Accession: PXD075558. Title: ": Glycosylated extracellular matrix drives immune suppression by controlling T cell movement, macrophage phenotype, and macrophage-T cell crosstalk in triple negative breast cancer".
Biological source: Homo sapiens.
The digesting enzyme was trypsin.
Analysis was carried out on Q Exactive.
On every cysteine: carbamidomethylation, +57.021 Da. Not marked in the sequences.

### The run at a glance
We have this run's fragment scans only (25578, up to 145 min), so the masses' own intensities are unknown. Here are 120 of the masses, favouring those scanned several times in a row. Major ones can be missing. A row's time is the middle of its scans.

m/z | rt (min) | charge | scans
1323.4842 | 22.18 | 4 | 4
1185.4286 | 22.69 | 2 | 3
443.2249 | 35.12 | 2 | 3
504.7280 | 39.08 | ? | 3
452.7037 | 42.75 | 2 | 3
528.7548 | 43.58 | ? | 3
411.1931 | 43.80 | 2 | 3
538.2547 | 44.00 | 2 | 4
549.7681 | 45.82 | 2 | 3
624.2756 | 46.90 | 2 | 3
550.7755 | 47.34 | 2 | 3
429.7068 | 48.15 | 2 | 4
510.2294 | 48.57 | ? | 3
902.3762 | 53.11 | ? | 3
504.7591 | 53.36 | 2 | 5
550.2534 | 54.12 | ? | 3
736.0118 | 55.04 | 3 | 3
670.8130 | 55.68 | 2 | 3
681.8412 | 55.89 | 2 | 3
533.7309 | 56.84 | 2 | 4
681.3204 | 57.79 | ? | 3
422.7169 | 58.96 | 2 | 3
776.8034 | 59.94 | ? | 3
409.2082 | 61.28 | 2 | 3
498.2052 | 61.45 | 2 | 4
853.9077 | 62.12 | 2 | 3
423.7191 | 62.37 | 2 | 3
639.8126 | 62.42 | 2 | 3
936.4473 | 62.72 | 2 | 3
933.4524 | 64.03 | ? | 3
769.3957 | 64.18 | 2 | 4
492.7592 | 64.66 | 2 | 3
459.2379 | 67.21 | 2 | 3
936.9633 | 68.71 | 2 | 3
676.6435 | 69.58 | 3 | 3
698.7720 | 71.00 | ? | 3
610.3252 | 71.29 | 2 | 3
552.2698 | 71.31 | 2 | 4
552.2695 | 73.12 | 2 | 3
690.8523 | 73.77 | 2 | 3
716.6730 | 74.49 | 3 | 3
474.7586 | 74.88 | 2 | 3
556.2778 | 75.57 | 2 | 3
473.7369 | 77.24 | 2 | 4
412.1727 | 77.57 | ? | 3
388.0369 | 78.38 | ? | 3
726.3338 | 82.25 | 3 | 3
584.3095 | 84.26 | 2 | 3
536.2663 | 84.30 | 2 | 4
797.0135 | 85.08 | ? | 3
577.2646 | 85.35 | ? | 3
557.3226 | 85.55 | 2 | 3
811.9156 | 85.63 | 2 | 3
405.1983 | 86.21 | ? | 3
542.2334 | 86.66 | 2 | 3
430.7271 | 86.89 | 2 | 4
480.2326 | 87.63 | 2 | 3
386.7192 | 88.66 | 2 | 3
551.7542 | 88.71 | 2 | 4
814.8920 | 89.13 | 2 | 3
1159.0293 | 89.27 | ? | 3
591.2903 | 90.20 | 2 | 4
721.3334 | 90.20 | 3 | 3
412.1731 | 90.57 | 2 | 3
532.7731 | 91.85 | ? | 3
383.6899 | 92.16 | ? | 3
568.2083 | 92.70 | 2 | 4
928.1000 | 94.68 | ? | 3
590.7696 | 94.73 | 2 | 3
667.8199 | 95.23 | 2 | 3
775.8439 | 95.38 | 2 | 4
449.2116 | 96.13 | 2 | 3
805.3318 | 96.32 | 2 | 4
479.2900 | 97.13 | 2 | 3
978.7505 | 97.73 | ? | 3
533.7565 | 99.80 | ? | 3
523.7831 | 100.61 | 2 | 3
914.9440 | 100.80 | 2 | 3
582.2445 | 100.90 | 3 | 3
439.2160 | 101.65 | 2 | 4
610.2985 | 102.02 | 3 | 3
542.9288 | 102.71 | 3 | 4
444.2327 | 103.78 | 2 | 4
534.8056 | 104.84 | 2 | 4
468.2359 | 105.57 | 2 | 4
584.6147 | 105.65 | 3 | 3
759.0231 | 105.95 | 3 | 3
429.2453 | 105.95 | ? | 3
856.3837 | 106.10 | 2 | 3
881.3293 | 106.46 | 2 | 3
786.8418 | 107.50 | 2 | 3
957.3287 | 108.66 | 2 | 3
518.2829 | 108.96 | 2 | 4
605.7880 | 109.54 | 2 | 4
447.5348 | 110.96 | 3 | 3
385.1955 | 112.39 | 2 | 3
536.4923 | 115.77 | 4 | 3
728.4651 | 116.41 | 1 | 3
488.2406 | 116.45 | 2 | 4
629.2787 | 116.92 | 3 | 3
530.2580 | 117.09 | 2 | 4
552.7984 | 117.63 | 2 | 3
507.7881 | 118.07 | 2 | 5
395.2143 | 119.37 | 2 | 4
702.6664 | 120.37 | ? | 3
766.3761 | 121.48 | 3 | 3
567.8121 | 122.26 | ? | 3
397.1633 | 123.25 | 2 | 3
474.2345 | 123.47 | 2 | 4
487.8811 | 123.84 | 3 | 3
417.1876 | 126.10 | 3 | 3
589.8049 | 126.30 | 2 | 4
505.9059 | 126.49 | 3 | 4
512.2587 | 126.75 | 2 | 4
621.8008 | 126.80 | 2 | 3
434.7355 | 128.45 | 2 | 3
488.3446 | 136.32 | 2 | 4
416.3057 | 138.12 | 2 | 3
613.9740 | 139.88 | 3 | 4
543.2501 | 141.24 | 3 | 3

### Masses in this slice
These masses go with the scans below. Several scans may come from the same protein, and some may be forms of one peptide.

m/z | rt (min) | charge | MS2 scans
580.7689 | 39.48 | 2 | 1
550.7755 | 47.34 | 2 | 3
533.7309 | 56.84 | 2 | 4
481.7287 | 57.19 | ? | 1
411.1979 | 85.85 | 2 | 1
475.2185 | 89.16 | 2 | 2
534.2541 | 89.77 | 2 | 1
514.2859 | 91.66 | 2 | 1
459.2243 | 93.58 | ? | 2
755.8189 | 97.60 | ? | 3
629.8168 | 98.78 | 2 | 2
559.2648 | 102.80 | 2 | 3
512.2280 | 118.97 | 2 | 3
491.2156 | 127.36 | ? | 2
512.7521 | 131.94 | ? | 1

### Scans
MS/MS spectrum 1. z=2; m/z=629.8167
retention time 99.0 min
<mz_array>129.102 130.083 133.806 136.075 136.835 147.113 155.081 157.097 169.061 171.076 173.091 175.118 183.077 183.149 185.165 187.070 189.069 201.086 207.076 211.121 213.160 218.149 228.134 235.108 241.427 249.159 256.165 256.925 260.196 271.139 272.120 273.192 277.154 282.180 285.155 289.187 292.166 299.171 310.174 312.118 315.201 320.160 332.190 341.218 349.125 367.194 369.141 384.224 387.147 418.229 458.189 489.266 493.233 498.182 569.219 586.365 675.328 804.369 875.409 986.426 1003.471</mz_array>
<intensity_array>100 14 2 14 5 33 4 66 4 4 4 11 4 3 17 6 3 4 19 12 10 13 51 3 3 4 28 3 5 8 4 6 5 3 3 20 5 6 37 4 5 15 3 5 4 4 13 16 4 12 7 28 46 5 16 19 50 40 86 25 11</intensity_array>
Annotation: 147.113 -> y1 +K; 218.149 -> y2 +A; 289.187 -> y3 +A; 418.229 -> y4 +E; 489.266 -> y5 +A; 675.328 -> y7 +GE; 804.369 -> y8 +E; 875.409 -> y9 +A; 1003.471 -> y10 +Q; 157.097 -> b1 +(+43.01)-I; 256.165 -> b2 +V; 384.224 -> b3 +Q; 493.233 -> y10-H2O²⁺; 367.194 -> b3-NH3; 129.102 -> a1; 169.061 -> int EG-H2O; 173.091 -> int AE-CO; 183.077 -> int AE-H2O; 187.070 -> int EG; 201.086 -> int AE; 228.134 -> int VQ; 299.171 -> int VQA; 387.147 -> int AEGE
Best match: (+43.01)-IVQAEGEAEAAK - 90%

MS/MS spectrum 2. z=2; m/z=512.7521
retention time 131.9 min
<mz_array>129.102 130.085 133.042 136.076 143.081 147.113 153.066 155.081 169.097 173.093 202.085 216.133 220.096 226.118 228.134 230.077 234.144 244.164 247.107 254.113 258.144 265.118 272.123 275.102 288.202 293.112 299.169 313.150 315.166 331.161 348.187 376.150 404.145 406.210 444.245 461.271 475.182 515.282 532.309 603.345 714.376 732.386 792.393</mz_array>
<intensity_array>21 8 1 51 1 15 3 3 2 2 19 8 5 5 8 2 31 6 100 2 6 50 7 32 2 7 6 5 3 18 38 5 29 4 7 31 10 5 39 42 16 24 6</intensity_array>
Annotation: 147.113 -> y1 +K; 234.144 -> y2 +S; 348.187 -> y3 +N; 461.271 -> y4 +L; 532.309 -> y5 +A; 603.345 -> y6 +A; 732.386 -> y7 +E; 293.112 -> b2 +EY; 129.102 -> y1-H2O; 130.085 -> y1-NH3; 216.133 -> y2-H2O; 331.161 -> y3-NH3; 444.245 -> y4-NH3; 515.282 -> y5-NH3; 258.144 -> y5-NH3²⁺; 714.376 -> y7-H2O; 275.102 -> b2-H2O; 404.145 -> b3-H2O; 475.182 -> b4-H2O; 265.118 -> a2; 143.081 -> int AA; 228.134 -> int LN; 254.113 -> int EAA-H2O; 272.123 -> int EAA; 299.169 -> int ALN; 315.166 -> int LNS; 136.076 -> imm(Y)
Best match: EYEAALNSK - 99%

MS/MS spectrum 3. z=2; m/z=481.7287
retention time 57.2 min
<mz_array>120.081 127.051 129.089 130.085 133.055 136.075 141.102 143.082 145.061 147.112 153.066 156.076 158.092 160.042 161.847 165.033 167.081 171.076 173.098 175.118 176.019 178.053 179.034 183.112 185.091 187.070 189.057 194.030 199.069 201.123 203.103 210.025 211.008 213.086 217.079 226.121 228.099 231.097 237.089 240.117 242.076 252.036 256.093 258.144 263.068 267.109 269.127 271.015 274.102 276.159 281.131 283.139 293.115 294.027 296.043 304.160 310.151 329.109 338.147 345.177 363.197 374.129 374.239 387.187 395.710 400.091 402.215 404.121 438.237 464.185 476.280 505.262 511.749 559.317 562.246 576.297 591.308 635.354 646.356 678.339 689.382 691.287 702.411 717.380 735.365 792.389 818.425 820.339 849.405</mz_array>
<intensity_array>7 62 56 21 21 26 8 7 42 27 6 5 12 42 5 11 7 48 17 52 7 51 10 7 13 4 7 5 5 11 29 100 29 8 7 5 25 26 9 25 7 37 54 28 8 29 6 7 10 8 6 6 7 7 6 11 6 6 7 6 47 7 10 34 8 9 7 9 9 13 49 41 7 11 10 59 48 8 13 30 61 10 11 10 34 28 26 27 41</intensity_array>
Annotation: 175.118 -> y1 +R; 363.197 -> y3 +ST; 476.280 -> y4 +L; 591.308 -> y5 +D; 678.339 -> y6 +S; 735.365 -> y7 +G; 792.389 -> y8 +G; 849.405 -> y9 +G; 171.076 -> b2 +(+42.01)-AG; 228.099 -> b3 +G; 158.092 -> y1-NH3; 153.066 -> b2-H2O; 267.109 -> b4-H2O; 143.082 -> a2
Best match: (+42.01)-AGGGSDLSTR - 99%

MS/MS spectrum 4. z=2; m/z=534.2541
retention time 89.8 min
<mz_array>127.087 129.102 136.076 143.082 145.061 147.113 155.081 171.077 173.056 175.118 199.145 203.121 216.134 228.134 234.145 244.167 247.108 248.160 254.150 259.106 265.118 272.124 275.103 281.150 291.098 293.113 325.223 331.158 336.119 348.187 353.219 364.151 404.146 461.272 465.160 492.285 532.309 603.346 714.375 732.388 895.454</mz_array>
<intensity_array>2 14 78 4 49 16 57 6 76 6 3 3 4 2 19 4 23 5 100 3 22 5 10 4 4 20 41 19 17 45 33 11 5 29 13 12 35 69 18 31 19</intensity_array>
Relative to scan 2, the neutral mass is about 43.00 Da heavier. Shared peaks include scan 2's y1, y2, y3, y4, y5, y6 and y7. Shifted by that mass: scan 2's b2 to 336.119.
Annotation: 147.113 -> y1 +K; 234.145 -> y2 +S; 348.187 -> y3 +N; 461.272 -> y4 +L; 532.309 -> y5 +A; 603.346 -> y6 +A; 732.388 -> y7 +E; 895.454 -> y8 +Y; 173.056 -> b1 +(+43.01)-E; 336.119 -> b2 +Y; 465.160 -> b3 +E; 129.102 -> y1-H2O; 216.134 -> y2-H2O; 331.158 -> y3-NH3; 714.375 -> y7-H2O; 145.061 -> a1; 143.082 -> int AA; 228.134 -> int LN; 265.118 -> int YE-CO; 272.124 -> int EAA; 275.103 -> int YE-H2O; 293.113 -> int YE; 364.151 -> int YEA; 136.076 -> imm(Y)
Best match: (+43.01)-EYEAALNSK - 90%

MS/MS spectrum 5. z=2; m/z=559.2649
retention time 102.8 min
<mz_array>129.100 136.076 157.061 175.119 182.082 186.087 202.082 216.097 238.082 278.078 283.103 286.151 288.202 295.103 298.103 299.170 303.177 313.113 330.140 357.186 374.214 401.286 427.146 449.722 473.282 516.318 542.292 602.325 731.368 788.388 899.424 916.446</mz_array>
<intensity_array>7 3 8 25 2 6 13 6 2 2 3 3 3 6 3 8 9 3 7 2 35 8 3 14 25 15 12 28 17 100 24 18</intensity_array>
Annotation: 175.119 -> y1 +R; 303.177 -> y2 +Q; 374.214 -> y3 +A; 473.282 -> y4 +V; 602.325 -> y5 +E; 731.368 -> y6 +E; 788.388 -> y7 +G; 916.446 -> y8 +Q; 202.082 -> b2 +NS; 330.140 -> b3 +Q; 286.151 -> y2-NH3; 357.186 -> y3-NH3; 899.424 -> y8-NH3; 449.722 -> y8-H2O²⁺; 313.113 -> b3-NH3; 186.087 -> int QG; 216.097 -> int SQ; 299.170 -> int VAQ
Best match: NSQGEEVAQR - 99%

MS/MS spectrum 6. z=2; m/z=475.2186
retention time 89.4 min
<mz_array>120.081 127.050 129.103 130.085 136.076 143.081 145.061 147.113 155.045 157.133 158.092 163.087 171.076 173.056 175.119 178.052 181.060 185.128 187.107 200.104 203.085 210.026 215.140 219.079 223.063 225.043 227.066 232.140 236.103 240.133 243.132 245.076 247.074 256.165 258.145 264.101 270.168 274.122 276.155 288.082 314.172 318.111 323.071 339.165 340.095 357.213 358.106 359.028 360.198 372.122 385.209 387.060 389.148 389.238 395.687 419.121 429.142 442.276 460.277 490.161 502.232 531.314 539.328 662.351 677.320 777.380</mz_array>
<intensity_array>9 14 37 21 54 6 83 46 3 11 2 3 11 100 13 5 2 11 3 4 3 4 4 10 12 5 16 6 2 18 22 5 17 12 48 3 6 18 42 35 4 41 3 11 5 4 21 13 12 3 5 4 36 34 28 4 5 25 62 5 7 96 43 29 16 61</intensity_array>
Annotation: 147.113 -> y1 +K; 276.155 -> y2 +E; 389.238 -> y3 +L; 460.277 -> y4 +A; 531.314 -> y5 +A; 662.351 -> y6 +M; 777.380 -> y7 +D; 173.056 -> b1 +(+43.01)-E; 288.082 -> b2 +D; 419.121 -> b3 +M; 490.161 -> b4 +A; 129.103 -> y1-H2O; 130.085 -> y1-NH3; 258.145 -> y2-H2O; 145.061 -> a1; 143.081 -> int AA; 157.133 -> int AL-CO; 185.128 -> int AL; 203.085 -> int MA; 215.140 -> int LE-CO; 219.079 -> int DM-CO; 243.132 -> int LE; 247.074 -> int DM; 256.165 -> int AAL; 274.122 -> int MAA; 314.172 -> int ALE; 318.111 -> int DMA; 385.209 -> int AALE; 389.148 -> int DMAA
Best match: (+43.01)-EDMAALEK - 90%

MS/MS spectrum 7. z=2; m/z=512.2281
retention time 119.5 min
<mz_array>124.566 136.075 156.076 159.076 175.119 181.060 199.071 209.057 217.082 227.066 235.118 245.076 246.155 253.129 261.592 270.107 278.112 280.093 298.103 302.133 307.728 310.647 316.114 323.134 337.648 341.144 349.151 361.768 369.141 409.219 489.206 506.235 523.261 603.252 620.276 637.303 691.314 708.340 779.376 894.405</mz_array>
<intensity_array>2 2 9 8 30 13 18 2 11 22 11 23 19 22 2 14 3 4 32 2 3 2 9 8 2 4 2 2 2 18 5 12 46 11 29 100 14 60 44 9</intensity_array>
Annotation: 175.119 -> y1 +R; 246.155 -> y2 +A; 409.219 -> y3 +Y; 523.261 -> y4 +N; 637.303 -> y5 +N; 708.340 -> y6 +A; 779.376 -> y7 +A; 894.405 -> y8 +D; 245.076 -> b2 +ED; 316.114 -> b3 +A; 506.235 -> y4-NH3; 620.276 -> y5-NH3; 691.314 -> y6-NH3; 227.066 -> b2-H2O; 298.103 -> b3-H2O; 369.141 -> b4-H2O; 217.082 -> a2; 278.112 -> int NY; 349.151 -> int NYA; 136.075 -> imm(Y)
Best match: EDAANNYAR - 99%

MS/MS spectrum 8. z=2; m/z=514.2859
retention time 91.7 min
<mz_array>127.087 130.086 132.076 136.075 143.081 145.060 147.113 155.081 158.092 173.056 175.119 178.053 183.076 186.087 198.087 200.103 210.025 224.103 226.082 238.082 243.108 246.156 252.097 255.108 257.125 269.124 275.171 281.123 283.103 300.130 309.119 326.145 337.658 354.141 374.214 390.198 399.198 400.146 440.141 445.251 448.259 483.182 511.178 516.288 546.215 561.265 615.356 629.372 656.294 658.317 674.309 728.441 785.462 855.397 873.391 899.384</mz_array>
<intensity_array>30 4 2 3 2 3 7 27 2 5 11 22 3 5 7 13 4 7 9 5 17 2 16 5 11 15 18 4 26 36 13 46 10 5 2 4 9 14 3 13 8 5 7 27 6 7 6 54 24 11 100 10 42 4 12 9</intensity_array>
Annotation: 175.119 -> y1 +R; 246.156 -> y2 +A; 374.214 -> y3 +Q; 445.251 -> y4 +A; 516.288 -> y5 +A; 629.372 -> y6 +L; 728.441 -> y7 +V; 785.462 -> y8 +G; 243.108 -> b2 +(+43.01)-AQ; 300.130 -> b3 +G; 399.198 -> b4 +V; 158.092 -> y1-NH3; 226.082 -> b2-NH3; 283.103 -> b3-NH3
Best match: (+43.01)-AQGVLAAQAR - 80%

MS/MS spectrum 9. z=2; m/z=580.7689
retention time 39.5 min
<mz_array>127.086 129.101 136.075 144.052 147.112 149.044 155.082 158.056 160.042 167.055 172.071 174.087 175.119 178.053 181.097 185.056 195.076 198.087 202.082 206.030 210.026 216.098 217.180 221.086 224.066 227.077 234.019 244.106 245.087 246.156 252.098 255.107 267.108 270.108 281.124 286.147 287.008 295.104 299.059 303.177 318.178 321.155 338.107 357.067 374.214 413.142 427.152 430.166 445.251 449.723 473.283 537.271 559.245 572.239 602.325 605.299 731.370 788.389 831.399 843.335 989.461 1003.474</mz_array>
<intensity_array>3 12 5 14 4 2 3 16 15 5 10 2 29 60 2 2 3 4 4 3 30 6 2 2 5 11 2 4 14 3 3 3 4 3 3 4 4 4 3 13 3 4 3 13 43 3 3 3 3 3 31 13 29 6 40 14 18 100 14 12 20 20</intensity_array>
Against scan 5, the neutral mass is about 43.01 Da heavier. Shared peaks include that scan's y1, y2, y3, y4, y5, y6 and y7. Moved by the same mass: scan 5's b2 to 245.087.
Annotation: 175.119 -> y1 +R; 303.177 -> y2 +Q; 374.214 -> y3 +A; 473.283 -> y4 +V; 602.325 -> y5 +E; 731.370 -> y6 +E; 788.389 -> y7 +G; 1003.474 -> y9 +SQ; 158.056 -> b1 +(+43.01)-N; 245.087 -> b2 +S; 430.166 -> b4 +QG; 286.147 -> y2-NH3; 449.723 -> y8-H2O²⁺; 227.077 -> b2-H2O; 413.142 -> b4-NH3; 198.087 -> int SQ-H2O; 216.098 -> int SQ
Best match: (+43.01)-NSQGEEVAQR - 90%

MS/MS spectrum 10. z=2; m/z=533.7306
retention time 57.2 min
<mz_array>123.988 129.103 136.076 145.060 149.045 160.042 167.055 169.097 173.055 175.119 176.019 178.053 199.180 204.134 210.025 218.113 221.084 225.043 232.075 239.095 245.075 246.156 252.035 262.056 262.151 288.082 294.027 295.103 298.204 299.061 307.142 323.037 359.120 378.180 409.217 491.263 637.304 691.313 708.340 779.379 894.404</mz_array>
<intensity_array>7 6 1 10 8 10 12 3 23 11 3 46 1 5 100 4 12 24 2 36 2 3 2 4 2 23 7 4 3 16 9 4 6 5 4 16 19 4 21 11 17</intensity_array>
Relative to scan 7, this peptide measures about 43.00 Da heavier. Recurring here: that scan's y1, y2, y3, y5, y6, y7 and y8. Moved by the same mass: that scan's b2 to 288.082, b3 to 359.120.
Annotation: 175.119 -> y1 +R; 246.156 -> y2 +A; 409.217 -> y3 +Y; 637.304 -> y5 +NN; 708.340 -> y6 +A; 779.379 -> y7 +A; 894.404 -> y8 +D; 173.055 -> b1 +(+43.01)-E; 288.082 -> b2 +D; 359.120 -> b3 +A; 691.313 -> y6-NH3; 145.060 -> a1; 136.076 -> imm(Y)
Best match: (+43.01)-EDAANNYAR - 90%

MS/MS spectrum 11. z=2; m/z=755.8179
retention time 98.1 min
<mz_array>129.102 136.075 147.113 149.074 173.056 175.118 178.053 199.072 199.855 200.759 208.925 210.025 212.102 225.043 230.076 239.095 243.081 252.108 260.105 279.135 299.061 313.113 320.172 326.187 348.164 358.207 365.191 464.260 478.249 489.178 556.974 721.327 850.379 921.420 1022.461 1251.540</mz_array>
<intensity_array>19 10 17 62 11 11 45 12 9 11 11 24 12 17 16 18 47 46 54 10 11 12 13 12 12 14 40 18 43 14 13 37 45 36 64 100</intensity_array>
Annotation: 147.113 -> y1 +K; 478.249 -> y4 +TTE; 721.327 -> y6 +NE; 850.379 -> y7 +E; 921.420 -> y8 +A; 1022.461 -> y9 +T; 1251.540 -> y11 +ND; 260.105 -> b2 +MQ; 489.178 -> b4 +ND; 129.102 -> y1-H2O; 243.081 -> b2-NH3; 230.076 -> int ND
Best match: MQNDTAENETTEK - 99%

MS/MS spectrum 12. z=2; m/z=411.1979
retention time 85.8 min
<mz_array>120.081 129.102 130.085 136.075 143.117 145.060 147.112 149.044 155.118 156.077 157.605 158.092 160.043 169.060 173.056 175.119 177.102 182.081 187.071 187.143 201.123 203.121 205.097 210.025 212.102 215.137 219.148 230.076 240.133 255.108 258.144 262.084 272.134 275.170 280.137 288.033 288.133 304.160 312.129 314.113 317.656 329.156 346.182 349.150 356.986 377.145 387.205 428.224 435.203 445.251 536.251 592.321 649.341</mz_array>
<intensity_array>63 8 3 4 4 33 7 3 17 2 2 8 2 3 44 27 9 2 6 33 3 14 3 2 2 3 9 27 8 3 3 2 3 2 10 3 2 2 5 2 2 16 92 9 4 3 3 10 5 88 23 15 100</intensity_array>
Annotation: 175.119 -> y1 +R; 346.182 -> y3 +GN; 445.251 -> y4 +V; 592.321 -> y5 +F; 649.341 -> y6 +G; 173.056 -> b1 +(+43.01)-E; 230.076 -> b2 +G; 377.145 -> b3 +F; 158.092 -> y1-NH3; 272.134 -> y2-NH3; 329.156 -> y3-NH3; 428.224 -> y4-NH3; 145.060 -> a1; 349.150 -> a3; 177.102 -> int GF-CO; 205.097 -> int GF; 120.081 -> imm(F)
Best match: (+43.01)-EGFVGNR - 90%

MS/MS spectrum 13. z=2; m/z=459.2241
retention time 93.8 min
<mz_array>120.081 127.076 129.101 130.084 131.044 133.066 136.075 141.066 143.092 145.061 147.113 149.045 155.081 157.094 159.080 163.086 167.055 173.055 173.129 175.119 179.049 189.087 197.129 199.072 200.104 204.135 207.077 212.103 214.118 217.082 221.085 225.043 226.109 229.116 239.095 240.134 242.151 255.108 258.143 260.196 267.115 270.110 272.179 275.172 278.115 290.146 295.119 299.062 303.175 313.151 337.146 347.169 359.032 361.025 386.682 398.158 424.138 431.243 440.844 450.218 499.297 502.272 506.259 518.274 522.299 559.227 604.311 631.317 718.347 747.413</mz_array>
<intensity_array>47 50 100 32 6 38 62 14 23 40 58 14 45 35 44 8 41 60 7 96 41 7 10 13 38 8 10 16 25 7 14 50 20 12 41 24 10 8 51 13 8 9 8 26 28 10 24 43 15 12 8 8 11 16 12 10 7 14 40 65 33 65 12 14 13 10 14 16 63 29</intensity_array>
Annotation: 175.119 -> y1 +R; 303.175 -> y2 +Q; 431.243 -> y3 +Q; 502.272 -> y4 +A; 631.317 -> y5 +E; 718.347 -> y6 +S; 200.104 -> b2 +QA; 386.682 -> y7-NH3²⁺; 270.110 -> b3-NH3; 450.218 -> precursor-H2O²⁺
Best match: QASEAQQR - 99%

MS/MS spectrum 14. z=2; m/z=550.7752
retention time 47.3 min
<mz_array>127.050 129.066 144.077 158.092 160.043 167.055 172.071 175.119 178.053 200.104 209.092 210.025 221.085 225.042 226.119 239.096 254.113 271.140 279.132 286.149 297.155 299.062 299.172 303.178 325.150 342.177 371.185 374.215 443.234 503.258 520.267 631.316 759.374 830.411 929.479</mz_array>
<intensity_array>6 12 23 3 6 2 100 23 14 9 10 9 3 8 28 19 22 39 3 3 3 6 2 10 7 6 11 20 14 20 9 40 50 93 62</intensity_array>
Annotation: 175.119 -> y1 +R; 303.178 -> y2 +Q; 374.215 -> y3 +A; 503.258 -> y4 +E; 631.316 -> y5 +Q; 759.374 -> y6 +Q; 830.411 -> y7 +A; 929.479 -> y8 +V; 172.071 -> b1 +(+43.01)-Q; 271.140 -> b2 +V; 342.177 -> b3 +A; 158.092 -> y1-NH3; 286.149 -> y2-NH3; 371.185 -> y6-H2O²⁺; 254.113 -> b2-NH3; 325.150 -> b3-NH3; 144.077 -> a1; 200.104 -> int AQ; 299.172 -> int VAQ
Best match: (+43.01)-QVAQQEAQR - 85%

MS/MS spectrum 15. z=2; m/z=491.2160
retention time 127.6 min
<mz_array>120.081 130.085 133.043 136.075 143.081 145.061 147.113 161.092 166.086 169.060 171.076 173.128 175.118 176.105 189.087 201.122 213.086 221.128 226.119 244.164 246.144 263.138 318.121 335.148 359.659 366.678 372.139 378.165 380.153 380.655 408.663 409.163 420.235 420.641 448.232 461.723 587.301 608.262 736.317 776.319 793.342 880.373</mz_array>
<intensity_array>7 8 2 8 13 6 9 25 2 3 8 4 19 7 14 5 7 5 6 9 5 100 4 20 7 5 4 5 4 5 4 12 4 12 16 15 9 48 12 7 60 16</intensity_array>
Annotation: 175.118 -> y1 +R; 335.148 -> y2 +C; 448.232 -> y3 +L; 608.262 -> y4 +C; 736.317 -> y5 +Q; 793.342 -> y6 +G; 880.373 -> y7 +S; 189.087 -> b2 +TS; 318.121 -> y2-NH3; 776.319 -> y6-NH3; 171.076 -> b2-H2O; 161.092 -> a2; 145.061 -> int SG; 133.043 -> imm(C(cam))
Best match: TSGQCLCR - 99%

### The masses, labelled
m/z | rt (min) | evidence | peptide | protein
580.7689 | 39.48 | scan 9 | (+43.01)-NSQGEEVAQR | LMNB1
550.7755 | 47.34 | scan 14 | (+43.01)-QVAQQEAQR | PHB2
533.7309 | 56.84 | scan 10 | (+43.01)-EDAANNYAR | TUBA1B (or a close relative)
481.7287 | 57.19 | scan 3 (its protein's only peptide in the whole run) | (+42.01)-AGGGSDLSTR | SP140L (rests on one peptide)
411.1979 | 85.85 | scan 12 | (+43.01)-EGFVGNR | LAMC1
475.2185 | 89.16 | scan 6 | (+43.01)-EDMAALEK | TUBA1B (or a close relative)
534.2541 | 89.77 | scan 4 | (+43.01)-EYEAALNSK | LMNB1
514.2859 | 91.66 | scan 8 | (+43.01)-AQGVLAAQAR (uncertain) | LAMB2, if the peptide is right
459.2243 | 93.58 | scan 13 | QASEAQQR | LAMB2
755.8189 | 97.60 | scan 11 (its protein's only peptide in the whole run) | MQNDTAENETTEK | CALD1 (rests on one peptide)
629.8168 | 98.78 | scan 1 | (+43.01)-IVQAEGEAEAAK | PHB2
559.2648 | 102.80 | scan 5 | NSQGEEVAQR | LMNB1
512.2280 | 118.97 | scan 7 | EDAANNYAR | TUBA1B (or a close relative)
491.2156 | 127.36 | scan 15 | TSGQCLCR | LAMB2
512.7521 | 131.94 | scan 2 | EYEAALNSK | LMNB1

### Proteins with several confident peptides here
- Scans 1 and 14: 2 peptides of Prohibitin-2 (PHB2, Q99623). These scans cover residues 201-209 and 225-236 of its 299 residues.
- Scans 2, 4, 5 and 9: 2 peptides of Lamin-B1 (LMNB1, P20700). These scans cover residues 137-145 and 533-542 of its 586 residues.
- Scans 6, 7 and 10: 2 peptides of Tubulin alpha-1B chain (TUBA1B, P68363). These scans cover residues 97-105 and 423-430 of its 451 residues. Each could also come from a close relative.
- Scans 13 and 15: 2 peptides of Laminin subunit beta-2 (LAMB2, P55268). These scans cover residues 846-853 and 1483-1490 of its 1798 residues. Scan 8 may belong here too.